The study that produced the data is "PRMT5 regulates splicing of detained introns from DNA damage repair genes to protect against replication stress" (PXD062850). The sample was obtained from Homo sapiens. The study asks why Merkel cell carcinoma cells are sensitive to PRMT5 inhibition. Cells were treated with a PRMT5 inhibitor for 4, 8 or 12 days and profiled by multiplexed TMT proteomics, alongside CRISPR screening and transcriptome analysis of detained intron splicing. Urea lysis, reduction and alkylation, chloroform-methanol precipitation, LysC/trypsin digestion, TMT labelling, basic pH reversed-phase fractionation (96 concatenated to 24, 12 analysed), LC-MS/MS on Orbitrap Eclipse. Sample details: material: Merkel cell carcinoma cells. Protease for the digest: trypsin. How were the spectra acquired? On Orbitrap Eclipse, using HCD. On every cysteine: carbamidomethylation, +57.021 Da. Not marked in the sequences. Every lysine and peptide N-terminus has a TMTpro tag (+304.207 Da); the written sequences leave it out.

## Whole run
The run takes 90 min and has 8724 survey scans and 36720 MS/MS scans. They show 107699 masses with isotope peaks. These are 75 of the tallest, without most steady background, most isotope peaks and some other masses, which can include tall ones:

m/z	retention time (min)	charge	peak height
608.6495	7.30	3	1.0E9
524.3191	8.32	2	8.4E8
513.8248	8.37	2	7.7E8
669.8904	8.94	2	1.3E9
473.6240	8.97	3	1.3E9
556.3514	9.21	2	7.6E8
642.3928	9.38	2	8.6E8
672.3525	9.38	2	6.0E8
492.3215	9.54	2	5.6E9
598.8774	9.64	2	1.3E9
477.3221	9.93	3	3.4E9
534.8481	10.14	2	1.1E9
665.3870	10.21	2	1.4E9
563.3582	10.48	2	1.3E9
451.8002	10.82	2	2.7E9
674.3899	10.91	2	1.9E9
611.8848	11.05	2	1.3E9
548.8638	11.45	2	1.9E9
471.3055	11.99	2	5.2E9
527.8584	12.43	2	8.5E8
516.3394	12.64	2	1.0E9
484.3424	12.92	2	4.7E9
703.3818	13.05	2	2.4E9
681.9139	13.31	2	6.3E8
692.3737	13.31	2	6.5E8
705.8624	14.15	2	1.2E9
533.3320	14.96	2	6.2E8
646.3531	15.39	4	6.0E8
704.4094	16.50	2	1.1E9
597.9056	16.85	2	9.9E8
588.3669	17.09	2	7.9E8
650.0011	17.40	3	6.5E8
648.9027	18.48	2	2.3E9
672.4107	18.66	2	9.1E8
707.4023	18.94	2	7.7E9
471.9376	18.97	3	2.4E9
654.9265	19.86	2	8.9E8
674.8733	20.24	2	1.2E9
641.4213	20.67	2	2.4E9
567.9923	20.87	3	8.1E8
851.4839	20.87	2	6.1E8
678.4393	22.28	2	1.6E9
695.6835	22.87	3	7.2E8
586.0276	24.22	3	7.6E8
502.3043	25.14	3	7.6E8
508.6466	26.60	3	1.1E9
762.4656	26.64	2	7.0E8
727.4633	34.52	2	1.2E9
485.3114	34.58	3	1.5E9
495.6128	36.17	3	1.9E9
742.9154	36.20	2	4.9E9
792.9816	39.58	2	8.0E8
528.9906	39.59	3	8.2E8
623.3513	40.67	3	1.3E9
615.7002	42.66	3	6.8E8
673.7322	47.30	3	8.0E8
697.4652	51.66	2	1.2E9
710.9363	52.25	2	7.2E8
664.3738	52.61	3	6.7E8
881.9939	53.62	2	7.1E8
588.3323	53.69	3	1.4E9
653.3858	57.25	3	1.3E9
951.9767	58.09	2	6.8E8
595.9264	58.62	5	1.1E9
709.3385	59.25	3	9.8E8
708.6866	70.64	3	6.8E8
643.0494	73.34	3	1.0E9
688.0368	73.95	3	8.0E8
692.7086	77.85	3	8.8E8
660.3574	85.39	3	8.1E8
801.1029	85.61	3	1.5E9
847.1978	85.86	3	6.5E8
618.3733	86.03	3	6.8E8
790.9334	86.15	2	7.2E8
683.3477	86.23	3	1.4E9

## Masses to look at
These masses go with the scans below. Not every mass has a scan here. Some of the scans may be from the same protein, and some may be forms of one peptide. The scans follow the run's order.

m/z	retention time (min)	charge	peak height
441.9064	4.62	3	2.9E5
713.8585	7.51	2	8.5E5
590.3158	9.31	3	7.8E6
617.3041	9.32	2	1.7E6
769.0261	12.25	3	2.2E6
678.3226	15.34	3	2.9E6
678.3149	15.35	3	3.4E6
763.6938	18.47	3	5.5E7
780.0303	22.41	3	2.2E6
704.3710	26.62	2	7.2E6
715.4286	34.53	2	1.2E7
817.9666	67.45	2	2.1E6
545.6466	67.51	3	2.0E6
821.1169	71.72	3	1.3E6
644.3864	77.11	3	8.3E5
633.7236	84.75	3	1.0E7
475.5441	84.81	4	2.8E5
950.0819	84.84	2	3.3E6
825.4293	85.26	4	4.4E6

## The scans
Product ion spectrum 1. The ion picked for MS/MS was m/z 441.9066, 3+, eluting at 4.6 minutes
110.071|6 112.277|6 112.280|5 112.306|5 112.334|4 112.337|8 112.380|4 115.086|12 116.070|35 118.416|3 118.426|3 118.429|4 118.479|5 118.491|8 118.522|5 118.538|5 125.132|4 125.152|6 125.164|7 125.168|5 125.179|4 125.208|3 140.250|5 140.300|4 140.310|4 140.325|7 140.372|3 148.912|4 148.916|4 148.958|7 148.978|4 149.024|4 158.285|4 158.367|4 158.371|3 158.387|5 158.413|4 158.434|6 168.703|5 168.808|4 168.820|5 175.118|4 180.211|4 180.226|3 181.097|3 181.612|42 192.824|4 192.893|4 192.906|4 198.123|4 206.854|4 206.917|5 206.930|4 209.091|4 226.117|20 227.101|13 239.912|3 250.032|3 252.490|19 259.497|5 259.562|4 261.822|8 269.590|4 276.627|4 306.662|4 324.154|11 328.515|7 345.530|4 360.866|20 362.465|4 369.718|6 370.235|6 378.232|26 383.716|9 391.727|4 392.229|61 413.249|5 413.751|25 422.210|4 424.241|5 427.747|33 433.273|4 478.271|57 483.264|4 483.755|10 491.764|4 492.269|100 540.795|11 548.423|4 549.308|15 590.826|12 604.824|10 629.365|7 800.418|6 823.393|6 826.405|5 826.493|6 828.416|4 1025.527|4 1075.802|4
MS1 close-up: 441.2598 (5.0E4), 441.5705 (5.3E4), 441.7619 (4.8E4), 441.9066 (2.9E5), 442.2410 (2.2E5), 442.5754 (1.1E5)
Ions assigned:
mz,ion
492.27,b6(2+)
392.23,b4(2+)
116.07,y1
427.75,b5(2+)
226.12,y2-H2O
227.10,y2-NH3
540.80,b7(2+)
324.15,y3-NH3
483.76,b6-NH3(2+)
604.82,b8(2+)
383.72,b4-NH3(2+)
629.37,b3-NH3
110.07,immonium H
483.26,b6-H2O(2+)
Proposed peptide: RQGHAEPQP
ID confidence: 95%
From: Cytosolic acyl coenzyme A thioester hydrolase (ACOT7, O00154)

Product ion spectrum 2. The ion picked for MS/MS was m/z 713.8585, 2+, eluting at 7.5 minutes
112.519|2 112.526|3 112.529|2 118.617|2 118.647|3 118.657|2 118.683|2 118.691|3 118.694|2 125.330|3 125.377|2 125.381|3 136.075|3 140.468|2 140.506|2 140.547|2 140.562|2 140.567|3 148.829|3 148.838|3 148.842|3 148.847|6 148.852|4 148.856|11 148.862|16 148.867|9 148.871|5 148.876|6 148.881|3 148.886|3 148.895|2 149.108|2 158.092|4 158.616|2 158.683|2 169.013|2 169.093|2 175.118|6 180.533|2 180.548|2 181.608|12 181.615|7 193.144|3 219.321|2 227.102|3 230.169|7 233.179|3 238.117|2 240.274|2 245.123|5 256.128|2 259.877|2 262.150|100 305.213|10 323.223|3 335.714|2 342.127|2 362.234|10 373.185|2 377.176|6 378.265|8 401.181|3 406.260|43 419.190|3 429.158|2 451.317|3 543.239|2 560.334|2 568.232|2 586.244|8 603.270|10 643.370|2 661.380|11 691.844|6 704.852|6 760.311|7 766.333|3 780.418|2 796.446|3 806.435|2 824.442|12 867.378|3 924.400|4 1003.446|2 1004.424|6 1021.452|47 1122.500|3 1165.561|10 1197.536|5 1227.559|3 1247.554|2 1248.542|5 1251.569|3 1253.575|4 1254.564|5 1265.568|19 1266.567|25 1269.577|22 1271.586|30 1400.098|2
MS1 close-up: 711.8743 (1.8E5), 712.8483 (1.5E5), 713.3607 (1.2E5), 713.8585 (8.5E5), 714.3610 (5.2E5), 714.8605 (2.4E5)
Ions assigned:
mz,ion
262.15,y2
1021.45,y9
406.26,b1
824.44,b5
661.38,b4
603.27,y5
305.21,whole tag
1165.56,b8
378.27,a1
586.24,y5-NH3
175.12,y1
704.85,prec-H2O(2+)
1004.42,y9-NH3
377.18,y3
245.12,y2-NH3
924.40,y8
158.09,y1-NH3
766.33,y6
867.38,y7
796.45,a5
136.08,immonium Y
419.19,internal PGTY
227.10,internal PE
1003.45,y9-H2O
342.13,internal PED
806.44,b5-H2O
256.13,internal PGT
643.37,b4-H2O
238.12,internal PGT-H2O
429.16,internal PEDS
560.33,b3
Proposed peptide: TPGTYPEDSR
ID confidence: 99%
From: Msx2-interacting protein (SPEN, Q96T58)

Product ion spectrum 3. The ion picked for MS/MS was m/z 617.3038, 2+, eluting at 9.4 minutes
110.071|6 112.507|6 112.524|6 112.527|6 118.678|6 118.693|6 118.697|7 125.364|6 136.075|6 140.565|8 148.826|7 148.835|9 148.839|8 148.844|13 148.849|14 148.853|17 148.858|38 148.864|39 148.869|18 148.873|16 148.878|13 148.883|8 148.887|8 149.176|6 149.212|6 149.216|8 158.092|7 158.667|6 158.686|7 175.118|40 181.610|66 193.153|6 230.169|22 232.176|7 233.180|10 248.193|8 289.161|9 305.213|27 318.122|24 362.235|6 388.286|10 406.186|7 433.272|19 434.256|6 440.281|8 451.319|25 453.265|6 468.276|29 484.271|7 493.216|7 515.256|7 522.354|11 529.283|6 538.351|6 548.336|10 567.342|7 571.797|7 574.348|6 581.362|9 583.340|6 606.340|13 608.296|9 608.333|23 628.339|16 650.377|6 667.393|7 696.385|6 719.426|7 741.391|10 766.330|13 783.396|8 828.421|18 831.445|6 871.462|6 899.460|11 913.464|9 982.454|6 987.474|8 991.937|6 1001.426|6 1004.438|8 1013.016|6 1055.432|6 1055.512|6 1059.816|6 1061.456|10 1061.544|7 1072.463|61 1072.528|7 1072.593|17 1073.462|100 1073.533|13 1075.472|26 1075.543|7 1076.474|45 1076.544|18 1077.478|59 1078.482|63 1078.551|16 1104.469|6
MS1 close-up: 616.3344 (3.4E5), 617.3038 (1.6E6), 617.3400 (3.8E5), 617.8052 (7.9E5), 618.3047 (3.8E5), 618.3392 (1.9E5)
Ions assigned:
mz,ion
175.12,y1
468.28,b1
305.21,whole tag
318.12,y2-NH3
828.42,b4
766.33,y6
899.46,b5
741.39,b3
581.36,b2
608.30,prec-H2O(2+)
440.28,a1
158.09,y1-NH3
493.22,y4
406.19,y3
136.08,immonium Y
871.46,a5
Proposed peptide: YLCSACR
ID confidence: 90%
From: TNF receptor-associated factor 2 (TRAF2, Q12933)

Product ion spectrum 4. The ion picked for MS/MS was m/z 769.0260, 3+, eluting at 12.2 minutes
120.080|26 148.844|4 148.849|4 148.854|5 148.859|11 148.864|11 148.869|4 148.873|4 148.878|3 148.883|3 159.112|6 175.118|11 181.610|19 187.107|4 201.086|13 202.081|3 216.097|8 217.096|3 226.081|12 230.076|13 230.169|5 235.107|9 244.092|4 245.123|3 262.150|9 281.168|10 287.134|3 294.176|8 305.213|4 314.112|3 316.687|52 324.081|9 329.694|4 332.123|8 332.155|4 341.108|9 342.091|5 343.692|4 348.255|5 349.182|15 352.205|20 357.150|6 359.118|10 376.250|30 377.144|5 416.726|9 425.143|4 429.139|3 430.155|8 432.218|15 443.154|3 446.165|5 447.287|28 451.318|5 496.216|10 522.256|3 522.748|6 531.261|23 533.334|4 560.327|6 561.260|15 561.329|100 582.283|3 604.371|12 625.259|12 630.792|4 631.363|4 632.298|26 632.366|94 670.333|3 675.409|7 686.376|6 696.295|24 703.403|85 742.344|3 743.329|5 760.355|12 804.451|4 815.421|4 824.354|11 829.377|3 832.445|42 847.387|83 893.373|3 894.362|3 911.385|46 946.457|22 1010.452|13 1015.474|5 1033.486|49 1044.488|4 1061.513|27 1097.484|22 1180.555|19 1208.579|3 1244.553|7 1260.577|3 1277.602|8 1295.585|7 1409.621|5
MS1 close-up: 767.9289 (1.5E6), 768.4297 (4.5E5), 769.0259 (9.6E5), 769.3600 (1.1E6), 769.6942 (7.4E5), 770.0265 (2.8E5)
Ions assigned:
mz,ion
561.33,b3
632.37,b4
703.40,b5
847.39,y8-CH4SO
1033.49,y10-CH4SO
911.39,y8
832.45,b6
376.25,b1
447.29,b2
1061.51,b8
632.30,y6-CH4SO
120.08,immonium F
696.30,y6
946.46,y9-CH4SO
1097.48,y10
1180.56,y11-CH4SO
349.18,y3
432.22,y4-CH4SO
561.26,y5-CH4SO
230.08,internal ND
201.09,internal AE
1010.45,y9
625.26,y5
760.36,y7-CH4SO
604.37,a4
226.08,internal EN-H2O
824.35,y7
175.12,y1
359.12,internal END
496.22,y4
235.11,internal FS
341.11,internal END-H2O
262.15,y2
1277.60,b10-H2O
216.10,internal SQ
430.16,internal AEND
675.41,a5
1295.59,y12-CH4SO
1244.55,y11
686.38,b5-NH3
159.11,internal SV-CO
348.26,a1
1409.62,y13-CH4SO
377.14,internal NDF
332.16,y3-NH3
305.21,whole tag
804.45,a6
1044.49,b8-NH3
815.42,b6-NH3
533.33,a3
244.09,internal EN
187.11,internal SV
217.10,internal FS-H2O
287.13,internal SQA
1208.58,b9
893.37,y8-H2O
894.36,y8-NH3
202.08,internal ND-CO
245.12,y2-NH3
Proposed peptide: AANAAENDFSVSQAEM[Oxidation]SSR
ID confidence: 99%
From: ATP-binding cassette sub-family F member 1 (ABCF1, Q8NE71)

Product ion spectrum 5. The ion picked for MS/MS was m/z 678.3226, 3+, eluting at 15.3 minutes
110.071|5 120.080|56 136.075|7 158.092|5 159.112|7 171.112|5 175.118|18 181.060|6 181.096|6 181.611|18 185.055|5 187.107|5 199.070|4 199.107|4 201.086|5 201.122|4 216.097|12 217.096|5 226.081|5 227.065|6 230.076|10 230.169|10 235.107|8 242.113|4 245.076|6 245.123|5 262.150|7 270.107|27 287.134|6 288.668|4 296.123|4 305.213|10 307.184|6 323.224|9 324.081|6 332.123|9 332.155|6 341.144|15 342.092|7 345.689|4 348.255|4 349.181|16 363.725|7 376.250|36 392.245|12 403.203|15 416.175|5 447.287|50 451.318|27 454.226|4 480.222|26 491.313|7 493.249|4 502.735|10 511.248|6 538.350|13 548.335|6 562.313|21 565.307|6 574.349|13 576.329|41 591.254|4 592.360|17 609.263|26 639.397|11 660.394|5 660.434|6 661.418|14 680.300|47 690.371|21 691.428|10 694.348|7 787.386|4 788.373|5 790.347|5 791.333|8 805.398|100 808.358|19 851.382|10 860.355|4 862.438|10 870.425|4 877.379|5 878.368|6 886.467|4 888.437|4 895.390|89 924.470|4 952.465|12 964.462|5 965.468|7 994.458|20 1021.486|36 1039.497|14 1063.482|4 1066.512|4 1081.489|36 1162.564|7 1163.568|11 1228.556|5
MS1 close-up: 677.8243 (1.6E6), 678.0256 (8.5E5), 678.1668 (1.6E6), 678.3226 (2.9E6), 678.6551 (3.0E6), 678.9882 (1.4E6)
Against scan 4, the neutral mass is about 272.11 Da lighter. Recurring here: that scan's b1, b2, y1, y2 and y3.
Ions assigned:
mz,ion
805.40,b5
895.39,y8
120.08,immonium F
447.29,b2
680.30,y6
576.33,b3
1021.49,b7-H2O
376.25,b1
1081.49,y10
480.22,y4
609.26,y5
690.37,b4
994.46,y9
808.36,y7
175.12,y1
349.18,y3
1039.50,b7
952.47,b6
216.10,internal SQ
305.21,whole tag
230.08,internal ND
332.12,internal AEM
235.11,internal FS
791.33,y7-NH3
262.15,y2
159.11,internal SV-CO
878.37,y8-NH3
287.13,internal SQA
332.16,y3-NH3
548.34,a3
201.09,internal AE
877.38,y8-H2O
217.10,internal FS-H2O
158.09,y1-NH3
790.35,y7-H2O
1228.56,y11
245.12,y2-NH3
187.11,internal SV
788.37,b5-NH3
416.18,internal SQAE
591.25,y5-H2O
787.39,b5-H2O
348.26,a1
924.47,a6
1063.48,y10-H2O
Proposed peptide: AAENDFSVSQAEMSSR
ID confidence: 99%
From: ATP-binding cassette sub-family F member 1 (ABCF1, Q8NE71)

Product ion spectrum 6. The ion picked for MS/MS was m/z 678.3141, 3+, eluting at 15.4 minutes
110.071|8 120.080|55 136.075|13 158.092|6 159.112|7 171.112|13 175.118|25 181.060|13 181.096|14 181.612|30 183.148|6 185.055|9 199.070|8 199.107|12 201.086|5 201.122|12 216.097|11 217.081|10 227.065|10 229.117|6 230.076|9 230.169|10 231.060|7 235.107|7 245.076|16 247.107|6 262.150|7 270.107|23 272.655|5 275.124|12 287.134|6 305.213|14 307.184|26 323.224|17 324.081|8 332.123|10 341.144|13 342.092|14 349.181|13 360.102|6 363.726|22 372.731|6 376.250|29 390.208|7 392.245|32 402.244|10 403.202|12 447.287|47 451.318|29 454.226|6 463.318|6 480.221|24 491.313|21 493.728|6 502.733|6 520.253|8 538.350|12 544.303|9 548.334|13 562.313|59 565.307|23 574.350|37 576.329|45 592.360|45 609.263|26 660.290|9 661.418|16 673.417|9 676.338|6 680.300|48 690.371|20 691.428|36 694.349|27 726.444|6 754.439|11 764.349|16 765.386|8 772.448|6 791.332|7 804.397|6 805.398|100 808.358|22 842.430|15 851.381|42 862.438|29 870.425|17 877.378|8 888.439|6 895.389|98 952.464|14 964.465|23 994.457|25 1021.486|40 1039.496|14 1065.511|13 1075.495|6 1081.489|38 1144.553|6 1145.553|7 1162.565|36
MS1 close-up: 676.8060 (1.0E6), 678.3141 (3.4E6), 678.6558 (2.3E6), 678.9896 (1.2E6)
Same precursor as scan 5 and at about the same time. The peaks in common include that scan's y3, y4, y5, y6, y7, y8, y9 and y10.
Ions assigned:
mz,ion
805.40,b5
895.39,y8
120.08,immonium F
680.30,y6
447.29,b2
576.33,b3
1021.49,b7-H2O
1081.49,y10
376.25,b1
609.26,y5
994.46,y9
175.12,y1
480.22,y4
808.36,y7
690.37,b4
1039.50,b7
305.21,whole tag
952.46,b6
548.33,a3
349.18,y3
877.38,y8-H2O
262.15,y2
791.33,y7-NH3
158.09,y1-NH3
287.13,internal SQA
Proposed peptide: AAENDFSVSQAEMSSR
ID confidence: 90%
From: ATP-binding cassette sub-family F member 1 (ABCF1, Q8NE71)

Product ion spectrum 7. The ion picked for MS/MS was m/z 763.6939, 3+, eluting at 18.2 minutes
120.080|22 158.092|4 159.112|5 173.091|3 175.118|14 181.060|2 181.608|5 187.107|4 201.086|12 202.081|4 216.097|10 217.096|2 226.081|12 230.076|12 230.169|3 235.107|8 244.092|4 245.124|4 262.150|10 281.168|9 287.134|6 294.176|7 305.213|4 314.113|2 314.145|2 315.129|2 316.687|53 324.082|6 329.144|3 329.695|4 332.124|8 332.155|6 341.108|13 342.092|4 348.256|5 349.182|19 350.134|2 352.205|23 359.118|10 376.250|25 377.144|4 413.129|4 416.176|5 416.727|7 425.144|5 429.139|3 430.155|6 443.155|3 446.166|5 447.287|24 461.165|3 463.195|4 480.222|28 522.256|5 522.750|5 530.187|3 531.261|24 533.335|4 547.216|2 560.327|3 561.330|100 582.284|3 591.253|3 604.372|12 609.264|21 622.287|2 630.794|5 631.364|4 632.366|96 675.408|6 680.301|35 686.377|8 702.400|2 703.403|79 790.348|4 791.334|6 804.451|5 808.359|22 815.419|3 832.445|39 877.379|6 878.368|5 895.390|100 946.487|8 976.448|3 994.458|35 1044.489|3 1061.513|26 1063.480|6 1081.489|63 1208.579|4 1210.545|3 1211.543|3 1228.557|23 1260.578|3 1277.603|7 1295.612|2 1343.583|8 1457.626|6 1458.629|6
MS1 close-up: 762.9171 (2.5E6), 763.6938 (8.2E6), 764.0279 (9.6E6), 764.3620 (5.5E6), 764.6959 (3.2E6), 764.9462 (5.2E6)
Against scan 4, the neutral mass is about 16.00 Da lighter. Shared peaks include that scan's b4, b5, b6, b8, b9, y1, y2 and y3. Moved by the same mass: scan 4's y4 to 480.22, y5 to 609.26, y6 to 680.30, y7 to 808.36, y8 to 895.39.
Ions assigned:
mz,ion
895.39,y8
561.33,b3
632.37,b4
703.40,b5
1081.49,y10
832.45,b6
994.46,y9
680.30,y6
480.22,y4
1061.51,b8
376.25,b1
447.29,b2
1228.56,y11
808.36,y7
120.08,immonium F
609.26,y5
349.18,y3
175.12,y1
341.11,internal END-H2O
604.37,a4
201.09,internal AE
226.08,internal EN-H2O
230.08,internal ND
216.10,internal SQ
359.12,internal END
262.15,y2
1343.58,y12
332.12,internal AEM
235.11,internal FS
946.49,b7
686.38,b5-NH3
1277.60,b10-H2O
430.16,internal AEND
791.33,y7-NH3
1063.48,y10-H2O
287.13,internal SQA
877.38,y8-H2O
1458.63,y13 M+1
675.41,a5
1457.63,y13
332.16,y3-NH3
159.11,internal SV-CO
804.45,a6
416.18,internal SQAE
878.37,y8-NH3
348.26,a1
245.12,y2-NH3
533.34,a3
377.14,internal NDF
305.21,whole tag
202.08,internal ND-CO
463.20,y4-NH3
1208.58,b9
158.09,y1-NH3
790.35,y7-H2O
187.11,internal SV
244.09,internal EN
1044.49,b8-NH3
329.14,internal QAE
815.42,b6-NH3
173.09,internal AE-CO
591.25,y5-H2O
976.45,y9-H2O
1211.54,y11-H2O M+1
1210.55,y11-H2O
315.13,internal AEN
1295.61,b10
217.10,internal FS-H2O
350.13,internal DFS
Proposed peptide: AANAAENDFSVSQAEMSSR
ID confidence: 99%
From: ATP-binding cassette sub-family F member 1 (ABCF1, Q8NE71)

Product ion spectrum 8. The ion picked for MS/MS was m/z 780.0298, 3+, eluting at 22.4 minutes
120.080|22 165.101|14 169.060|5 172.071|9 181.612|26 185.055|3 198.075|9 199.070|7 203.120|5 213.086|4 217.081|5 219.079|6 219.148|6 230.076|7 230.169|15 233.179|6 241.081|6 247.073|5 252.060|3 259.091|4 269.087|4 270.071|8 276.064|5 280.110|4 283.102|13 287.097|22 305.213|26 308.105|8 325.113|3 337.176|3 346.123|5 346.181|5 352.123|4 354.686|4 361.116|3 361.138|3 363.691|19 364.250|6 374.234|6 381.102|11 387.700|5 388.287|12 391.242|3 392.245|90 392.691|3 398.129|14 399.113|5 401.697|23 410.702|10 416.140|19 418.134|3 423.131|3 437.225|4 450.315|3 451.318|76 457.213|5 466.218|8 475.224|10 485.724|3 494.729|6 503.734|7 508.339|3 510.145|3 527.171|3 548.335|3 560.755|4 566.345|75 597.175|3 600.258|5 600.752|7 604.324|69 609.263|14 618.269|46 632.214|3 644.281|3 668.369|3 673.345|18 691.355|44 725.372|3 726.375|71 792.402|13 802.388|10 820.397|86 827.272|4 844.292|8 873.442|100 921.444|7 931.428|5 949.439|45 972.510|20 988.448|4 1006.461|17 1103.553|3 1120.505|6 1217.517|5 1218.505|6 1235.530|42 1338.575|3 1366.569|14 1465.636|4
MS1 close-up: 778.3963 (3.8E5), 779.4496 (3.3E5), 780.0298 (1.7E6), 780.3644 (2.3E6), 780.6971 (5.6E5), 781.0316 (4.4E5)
Ions assigned:
mz,ion
873.44,y4
392.25,b1
820.40,b5
451.32,y1
566.35,y2
726.38,y3
604.32,b3
949.44,b6
691.36,b4
1235.53,b9
305.21,whole tag
287.10,internal GND
120.08,immonium F
972.51,y5
363.69,y3(2+)
416.14,internal EGND
673.35,b4-H2O
1006.46,b7
1366.57,b10
792.40,a5
802.39,b5-H2O
172.07,internal GN
308.11,internal FC
199.07,internal SE-H2O
921.44,a6
230.08,internal ND
241.08,internal EE-H2O
219.08,internal DM-CO
1120.51,b8
1218.51,b9-NH3
364.25,a1
276.06,internal CD
217.08,internal SE
931.43,b6-H2O
346.12,internal SEE
1217.52,b9-H2O
247.07,internal DM
213.09,internal PD
1465.64,b11
259.09,internal EE
354.69,y3-H2O(2+)
437.23,y4(2+)
988.45,b7-H2O
280.11,internal FC-CO
548.34,y2-H2O
418.13,internal GNDM
1103.55,y6
361.12,internal NDM
423.13,internal FCD
1338.58,a10
Proposed peptide: SPDSEEGNDMVFCDK
ID confidence: 99%
From: Protein Jade-3 (JADE3, Q92613)

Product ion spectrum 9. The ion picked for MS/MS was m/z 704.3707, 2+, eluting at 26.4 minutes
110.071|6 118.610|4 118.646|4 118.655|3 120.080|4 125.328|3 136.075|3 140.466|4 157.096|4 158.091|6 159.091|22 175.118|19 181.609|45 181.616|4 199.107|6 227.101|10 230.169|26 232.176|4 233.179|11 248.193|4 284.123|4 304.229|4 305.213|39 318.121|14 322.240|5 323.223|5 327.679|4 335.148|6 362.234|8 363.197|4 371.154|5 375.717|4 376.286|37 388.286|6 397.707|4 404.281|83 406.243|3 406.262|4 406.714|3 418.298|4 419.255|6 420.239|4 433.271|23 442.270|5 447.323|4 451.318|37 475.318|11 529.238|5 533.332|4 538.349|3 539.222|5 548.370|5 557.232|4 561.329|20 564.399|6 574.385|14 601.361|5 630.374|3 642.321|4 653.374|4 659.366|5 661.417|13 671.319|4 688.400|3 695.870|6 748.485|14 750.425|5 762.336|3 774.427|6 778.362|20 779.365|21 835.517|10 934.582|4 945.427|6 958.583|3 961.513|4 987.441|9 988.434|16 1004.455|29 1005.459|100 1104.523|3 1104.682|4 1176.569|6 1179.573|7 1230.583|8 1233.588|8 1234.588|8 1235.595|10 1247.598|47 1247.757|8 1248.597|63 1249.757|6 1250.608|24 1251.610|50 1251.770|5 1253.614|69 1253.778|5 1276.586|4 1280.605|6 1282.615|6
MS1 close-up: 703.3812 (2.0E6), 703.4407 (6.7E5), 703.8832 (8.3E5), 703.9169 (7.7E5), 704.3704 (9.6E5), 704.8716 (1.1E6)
Ions assigned:
mz,ion
404.28,b1
305.21,whole tag
376.29,a1
1004.46,y8
159.09,immonium W
778.36,y6
175.12,y1
318.12,y2-NH3
335.15,y2
158.09,y1-NH3
774.43,b5
371.15,internal PEGS
284.12,internal PEG
557.23,internal PEGSW
630.37,b3
Proposed peptide: VPEGSWLCR
ID confidence: 98%
From: Protein Jade-3 (JADE3, Q92613) (or a close relative)

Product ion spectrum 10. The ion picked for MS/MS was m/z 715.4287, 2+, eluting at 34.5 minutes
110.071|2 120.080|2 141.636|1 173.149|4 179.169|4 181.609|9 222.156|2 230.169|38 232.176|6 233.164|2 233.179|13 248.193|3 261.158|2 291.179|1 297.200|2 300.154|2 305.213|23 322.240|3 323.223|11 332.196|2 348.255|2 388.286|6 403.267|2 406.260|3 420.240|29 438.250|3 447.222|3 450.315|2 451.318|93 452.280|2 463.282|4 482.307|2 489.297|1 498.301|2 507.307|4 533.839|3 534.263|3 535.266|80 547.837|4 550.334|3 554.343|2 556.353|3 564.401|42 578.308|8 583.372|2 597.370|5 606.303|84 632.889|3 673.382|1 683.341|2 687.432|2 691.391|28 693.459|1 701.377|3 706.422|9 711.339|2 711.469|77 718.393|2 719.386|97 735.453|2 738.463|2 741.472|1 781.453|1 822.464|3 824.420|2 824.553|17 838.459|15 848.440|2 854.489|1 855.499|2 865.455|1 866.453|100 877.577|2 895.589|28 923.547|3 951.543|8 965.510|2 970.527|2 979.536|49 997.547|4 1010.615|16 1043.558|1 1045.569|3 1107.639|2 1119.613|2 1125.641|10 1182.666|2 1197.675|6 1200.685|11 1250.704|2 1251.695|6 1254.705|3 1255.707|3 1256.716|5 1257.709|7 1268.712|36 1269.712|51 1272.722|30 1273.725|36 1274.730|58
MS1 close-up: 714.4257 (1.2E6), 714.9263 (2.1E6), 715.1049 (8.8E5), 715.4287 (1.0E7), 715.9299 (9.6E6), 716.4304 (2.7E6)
Ions assigned:
mz,ion
866.45,b5
719.39,b4
451.32,y1
606.30,b3
535.27,b2
711.47,y3
979.54,b6
564.40,y2
420.24,b1
691.39,a4
895.59,y5
305.21,whole tag
824.55,y4
1010.62,y6
838.46,a5
706.42,prec-H2O(2+)
578.31,a3
951.54,a6
447.22,internal DAIF
701.38,b4-H2O
300.15,internal DAI
848.44,b5-H2O
120.08,immonium F
332.20,internal AIF
233.16,internal IF-CO
261.16,internal IF
693.46,y3-H2O
Proposed peptide: DDAIFIK
ID confidence: 99%
From: TNF receptor-associated factor 2 (TRAF2, Q12933)

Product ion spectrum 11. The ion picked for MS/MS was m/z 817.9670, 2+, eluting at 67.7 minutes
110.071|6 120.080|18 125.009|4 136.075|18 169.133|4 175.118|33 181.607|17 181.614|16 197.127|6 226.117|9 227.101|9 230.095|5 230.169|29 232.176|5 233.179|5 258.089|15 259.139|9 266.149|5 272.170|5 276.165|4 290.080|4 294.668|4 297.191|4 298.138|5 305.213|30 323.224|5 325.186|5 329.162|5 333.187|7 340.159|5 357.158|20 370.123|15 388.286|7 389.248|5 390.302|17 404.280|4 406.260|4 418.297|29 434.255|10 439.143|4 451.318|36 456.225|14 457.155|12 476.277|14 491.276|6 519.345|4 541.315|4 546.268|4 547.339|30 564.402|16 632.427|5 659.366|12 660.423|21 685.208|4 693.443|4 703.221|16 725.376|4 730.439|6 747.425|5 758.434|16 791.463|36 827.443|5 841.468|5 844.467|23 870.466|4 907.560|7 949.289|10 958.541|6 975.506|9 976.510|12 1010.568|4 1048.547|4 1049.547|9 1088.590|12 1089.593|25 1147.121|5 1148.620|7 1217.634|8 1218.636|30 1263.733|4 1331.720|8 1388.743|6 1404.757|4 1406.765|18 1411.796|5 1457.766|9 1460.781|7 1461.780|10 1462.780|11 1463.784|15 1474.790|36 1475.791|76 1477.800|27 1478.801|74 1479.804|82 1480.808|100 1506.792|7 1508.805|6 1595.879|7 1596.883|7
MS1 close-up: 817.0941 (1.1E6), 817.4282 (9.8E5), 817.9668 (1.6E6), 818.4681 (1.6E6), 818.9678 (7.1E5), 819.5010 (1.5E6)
Ions assigned:
mz,ion
791.46,b4
175.12,y1
305.21,whole tag
547.34,b2
418.30,b1
844.47,y7
660.42,b3
390.30,a1
1088.59,y9
975.51,y8
259.14,y2-NH3
1217.63,y10
827.44,y7-NH3
632.43,a3
389.25,y3
276.17,y2
519.35,a2
1048.55,b6
Proposed peptide: LELMPCVVLTR
ID confidence: 99%
From: Msx2-interacting protein (SPEN, Q96T58)

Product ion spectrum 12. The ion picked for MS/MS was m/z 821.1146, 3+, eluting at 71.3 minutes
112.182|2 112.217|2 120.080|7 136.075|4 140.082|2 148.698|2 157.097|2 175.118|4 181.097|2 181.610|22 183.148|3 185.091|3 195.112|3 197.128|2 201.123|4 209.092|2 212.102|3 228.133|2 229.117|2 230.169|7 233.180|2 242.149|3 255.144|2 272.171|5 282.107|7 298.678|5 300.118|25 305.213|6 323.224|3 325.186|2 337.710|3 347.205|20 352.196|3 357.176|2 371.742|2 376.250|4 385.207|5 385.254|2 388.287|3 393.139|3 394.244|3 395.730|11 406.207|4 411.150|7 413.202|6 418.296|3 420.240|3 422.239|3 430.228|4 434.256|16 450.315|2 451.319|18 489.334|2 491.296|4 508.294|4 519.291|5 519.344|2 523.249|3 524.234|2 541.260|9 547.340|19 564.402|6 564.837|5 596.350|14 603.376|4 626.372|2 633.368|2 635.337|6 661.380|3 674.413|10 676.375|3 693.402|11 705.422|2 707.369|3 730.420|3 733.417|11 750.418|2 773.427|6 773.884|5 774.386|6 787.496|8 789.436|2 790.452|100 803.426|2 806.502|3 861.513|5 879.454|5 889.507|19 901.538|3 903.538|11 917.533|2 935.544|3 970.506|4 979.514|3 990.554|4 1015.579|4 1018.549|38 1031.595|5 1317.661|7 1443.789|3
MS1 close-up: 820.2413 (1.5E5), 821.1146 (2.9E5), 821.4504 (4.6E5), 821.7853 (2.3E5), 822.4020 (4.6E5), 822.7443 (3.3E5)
Ions assigned:
mz,ion
1018.55,b6
300.12,internal PSD
347.21,y6(2+)
547.34,b2
889.51,b5
434.26,b1
596.35,y5
395.73,y7(2+)
733.42,b3
693.40,y6
903.54,y8
541.26,internal PSDLQ
1317.66,b9
282.11,internal PSD-H2O
413.20,internal VEPS
773.43,y7-NH3
305.21,whole tag
519.29,internal PPPNI
272.17,y2
1031.60,y9
861.51,a5
298.68,y5(2+)
201.12,internal VE-CO
175.12,y1
406.21,internal PPPN
990.55,a6
422.24,internal PPNI
212.10,internal PN
242.15,internal LQ
185.09,internal PS
676.38,y6-NH3
1443.79,y13
195.11,internal PP
357.18,internal DLQ
519.34,a2
325.19,internal PNI
229.12,internal VE
705.42,a3
255.14,y2-NH3
157.10,internal GV
228.13,internal NI
385.25,y3
Proposed peptide: EIWGVEPSDLQIPPPNIPR
ID confidence: 99%
From: Glycogen phosphorylase, brain form (PYGB, P11216)

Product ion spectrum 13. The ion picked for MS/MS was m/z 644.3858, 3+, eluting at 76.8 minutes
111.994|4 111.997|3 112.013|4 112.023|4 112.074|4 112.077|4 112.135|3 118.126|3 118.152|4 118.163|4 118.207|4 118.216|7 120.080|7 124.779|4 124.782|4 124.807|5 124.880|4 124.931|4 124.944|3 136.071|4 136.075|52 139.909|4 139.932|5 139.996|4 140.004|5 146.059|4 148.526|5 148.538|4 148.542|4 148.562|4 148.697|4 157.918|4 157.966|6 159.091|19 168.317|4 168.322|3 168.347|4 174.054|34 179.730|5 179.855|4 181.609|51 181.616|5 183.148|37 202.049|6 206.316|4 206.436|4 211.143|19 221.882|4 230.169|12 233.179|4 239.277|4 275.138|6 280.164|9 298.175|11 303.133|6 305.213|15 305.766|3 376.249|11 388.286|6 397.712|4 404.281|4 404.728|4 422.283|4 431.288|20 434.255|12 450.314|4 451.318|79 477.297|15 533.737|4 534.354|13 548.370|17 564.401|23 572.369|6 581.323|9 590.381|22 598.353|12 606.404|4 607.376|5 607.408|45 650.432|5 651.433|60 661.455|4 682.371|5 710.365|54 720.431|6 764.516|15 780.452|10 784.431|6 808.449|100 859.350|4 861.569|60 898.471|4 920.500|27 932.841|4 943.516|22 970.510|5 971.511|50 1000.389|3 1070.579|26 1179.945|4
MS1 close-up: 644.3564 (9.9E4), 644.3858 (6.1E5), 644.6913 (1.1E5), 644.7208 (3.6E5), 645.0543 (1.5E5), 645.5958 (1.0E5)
Ions assigned:
mz,ion
808.45,b4
451.32,y1
861.57,y5
651.43,y3
136.08,immonium Y
971.51,b5
183.15,internal PL-CO
1070.58,b6
564.40,y2
943.52,a5
590.38,b3
431.29,y5(2+)
211.14,internal PL
159.09,immonium W
477.30,b2
305.21,whole tag
764.52,y4
376.25,b1
298.18,internal PLS
780.45,a4
280.16,internal PLS-H2O
572.37,b3-H2O
422.28,y5-H2O(2+)
Proposed peptide: ATLW[Dioxidation]YVPLSLK
ID confidence: 90%
From: Cytosolic acyl coenzyme A thioester hydrolase (ACOT7, O00154)

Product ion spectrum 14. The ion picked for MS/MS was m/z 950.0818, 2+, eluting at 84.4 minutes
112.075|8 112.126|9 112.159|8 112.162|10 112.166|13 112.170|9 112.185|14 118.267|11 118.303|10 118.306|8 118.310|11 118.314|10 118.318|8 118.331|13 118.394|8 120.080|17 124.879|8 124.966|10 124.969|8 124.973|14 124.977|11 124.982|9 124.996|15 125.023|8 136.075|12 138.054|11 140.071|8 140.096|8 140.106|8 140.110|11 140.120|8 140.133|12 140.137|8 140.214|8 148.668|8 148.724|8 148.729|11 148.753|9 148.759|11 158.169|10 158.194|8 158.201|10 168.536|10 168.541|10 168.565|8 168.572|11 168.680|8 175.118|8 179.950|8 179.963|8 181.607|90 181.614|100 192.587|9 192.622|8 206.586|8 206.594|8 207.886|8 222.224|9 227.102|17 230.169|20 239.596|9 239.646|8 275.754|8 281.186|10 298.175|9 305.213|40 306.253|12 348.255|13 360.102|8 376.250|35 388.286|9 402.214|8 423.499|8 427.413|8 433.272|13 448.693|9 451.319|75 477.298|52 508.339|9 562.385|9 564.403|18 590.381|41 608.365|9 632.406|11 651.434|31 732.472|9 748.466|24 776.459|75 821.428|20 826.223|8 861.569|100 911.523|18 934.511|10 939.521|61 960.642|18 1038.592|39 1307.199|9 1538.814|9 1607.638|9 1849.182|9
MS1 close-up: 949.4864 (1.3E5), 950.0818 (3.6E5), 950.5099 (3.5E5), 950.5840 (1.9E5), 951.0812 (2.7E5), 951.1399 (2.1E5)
Relative to scan 13, the neutral mass is about 31.99 Da lighter. Recurring here: that scan's b1, b2, b3, y1, y2, y3 and y5. Shifted by that mass: scan 13's b4 to 776.46, b5 to 939.52, b6 to 1038.59.
Ions assigned:
mz,ion
861.57,y5
451.32,y1
776.46,b4
939.52,b5
477.30,b2
590.38,b3
305.21,whole tag
1038.59,b6
376.25,b1
651.43,y3
748.47,a4
911.52,a5
960.64,y6
564.40,y2
348.26,a1
136.08,immonium Y
562.39,a3
298.18,internal PLS
Proposed peptide: ATLWYVPLSLK
ID confidence: 99%
From: Cytosolic acyl coenzyme A thioester hydrolase (ACOT7, O00154)

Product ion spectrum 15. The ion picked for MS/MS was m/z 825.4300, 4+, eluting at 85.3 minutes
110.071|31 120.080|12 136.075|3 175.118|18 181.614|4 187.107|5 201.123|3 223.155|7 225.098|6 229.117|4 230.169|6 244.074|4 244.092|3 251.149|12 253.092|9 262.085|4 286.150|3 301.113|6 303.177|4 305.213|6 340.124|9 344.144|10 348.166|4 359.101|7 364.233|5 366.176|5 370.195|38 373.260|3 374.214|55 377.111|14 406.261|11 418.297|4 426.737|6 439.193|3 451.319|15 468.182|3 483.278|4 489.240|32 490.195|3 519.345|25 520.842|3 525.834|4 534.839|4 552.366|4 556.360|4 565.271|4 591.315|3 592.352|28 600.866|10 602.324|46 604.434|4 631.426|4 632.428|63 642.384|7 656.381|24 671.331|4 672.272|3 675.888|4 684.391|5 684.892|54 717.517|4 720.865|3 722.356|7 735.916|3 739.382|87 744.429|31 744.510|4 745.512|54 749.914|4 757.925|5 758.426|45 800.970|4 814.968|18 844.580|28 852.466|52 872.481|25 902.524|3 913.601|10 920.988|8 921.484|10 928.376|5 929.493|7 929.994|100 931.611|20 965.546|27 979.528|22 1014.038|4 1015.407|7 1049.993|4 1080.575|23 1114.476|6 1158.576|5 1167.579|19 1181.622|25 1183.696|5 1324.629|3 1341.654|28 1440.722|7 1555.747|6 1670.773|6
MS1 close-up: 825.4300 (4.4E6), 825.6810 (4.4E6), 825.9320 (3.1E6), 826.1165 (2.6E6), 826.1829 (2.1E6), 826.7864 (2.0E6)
Ions assigned:
mz,ion
929.99,b14(2+)
739.38,y6
632.43,b3
374.21,y3
684.89,b10(2+)
745.51,b4
852.47,y7
602.32,y5
758.43,b11(2+)
370.20,y6(2+)
489.24,y4
110.07,immonium H
844.58,b5
1341.65,y11
592.35,b8(2+)
965.55,y8
872.48,b13(2+)
1181.62,y10
519.35,b2
656.38,b9(2+)
1080.58,y9
979.53,b15(2+)
931.61,b6
1167.58,b18(2+)
814.97,b12(2+)
175.12,y1
377.11,internal CTD
120.08,immonium F
251.15,internal IH
406.26,b1
913.60,b6-H2O
921.48,b14-NH3(2+)
344.14,internal LDD
340.12,internal SHD
253.09,internal HD
920.99,b14-H2O(2+)
722.36,y6-NH3
1440.72,y12
223.16,internal IH-CO
359.10,internal CTD-H2O
225.10,internal SH
426.74,y7(2+)
305.21,whole tag
1555.75,y13
301.11,internal DQG
1670.77,y14
1183.70,b8
187.11,internal VS
366.18,internal HLD
1158.58,b18-H2O(2+)
364.23,internal IIH
675.89,b10-H2O(2+)
604.43,a3
671.33,y11(2+)
749.91,b11-NH3(2+)
717.52,a4
303.18,y2
229.12,internal LD
525.83,b7-H2O(2+)
534.84,b7(2+)
244.07,internal CT-H2O
1049.99,y18-NH3(2+)
262.09,internal CT
483.28,y8(2+)
720.87,y12(2+)
244.09,internal DQ
468.18,internal SHDQ
490.20,internal CTDI
439.19,internal VSHD
591.32,y10(2+)
1324.63,y11-NH3
286.15,y2-NH3
201.12,internal LD-CO
Proposed peptide: TLLIVSHDQGFLDDVCTDIIHLDAQR
ID confidence: 99%
From: ATP-binding cassette sub-family F member 1 (ABCF1, Q8NE71)

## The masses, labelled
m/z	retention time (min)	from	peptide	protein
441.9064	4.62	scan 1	RQGHAEPQP	ACOT7
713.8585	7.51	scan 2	TPGTYPEDSR	SPEN
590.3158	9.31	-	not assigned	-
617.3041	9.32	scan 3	YLCSACR	TRAF2
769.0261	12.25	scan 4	AANAAENDFSVSQAEM[Oxidation]SSR	ABCF1
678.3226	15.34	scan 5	AAENDFSVSQAEMSSR	ABCF1
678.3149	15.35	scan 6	AAENDFSVSQAEMSSR	ABCF1
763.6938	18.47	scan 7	AANAAENDFSVSQAEMSSR	ABCF1
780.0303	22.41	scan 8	SPDSEEGNDMVFCDK	JADE3
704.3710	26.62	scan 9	VPEGSWLCR	JADE3 (or a close relative)
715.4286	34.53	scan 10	DDAIFIK	TRAF2
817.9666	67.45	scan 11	LELMPCVVLTR	SPEN
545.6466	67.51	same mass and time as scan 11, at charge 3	LELMPCVVLTR	SPEN
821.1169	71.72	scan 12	EIWGVEPSDLQIPPPNIPR	PYGB
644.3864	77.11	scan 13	ATLW[Dioxidation]YVPLSLK	ACOT7
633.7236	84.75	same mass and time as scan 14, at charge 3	ATLWYVPLSLK	ACOT7
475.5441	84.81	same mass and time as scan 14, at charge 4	ATLWYVPLSLK	ACOT7
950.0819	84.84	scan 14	ATLWYVPLSLK	ACOT7
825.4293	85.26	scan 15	TLLIVSHDQGFLDDVCTDIIHLDAQR	ABCF1

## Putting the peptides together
- Scans 1, 13 and 14: 2 peptides of Cytosolic acyl coenzyme A thioester hydrolase (ACOT7, O00154). These scans cover residues 158-168 and 372-380 of its 380 residues.
- Scans 2 and 11: 2 peptides of Msx2-interacting protein (SPEN, Q96T58). These scans cover residues 638-647 and 872-882 of its 3664 residues.
- Scans 3 and 10: 2 peptides of TNF receptor-associated factor 2 (TRAF2, Q12933). These scans cover residues 32-38 and 487-493 of its 501 residues.
- Scans 4, 5, 6, 7 and 15: 3 peptides of ATP-binding cassette sub-family F member 1 (ABCF1, Q8NE71). These scans cover residues 276-294 and 500-525 of its 845 residues.
- Scans 8 and 9: 2 peptides of Protein Jade-3 (JADE3, Q92613). These scans cover residues 208-222 and 237-245 of its 823 residues. 1 of the peptides could also come from a close relative.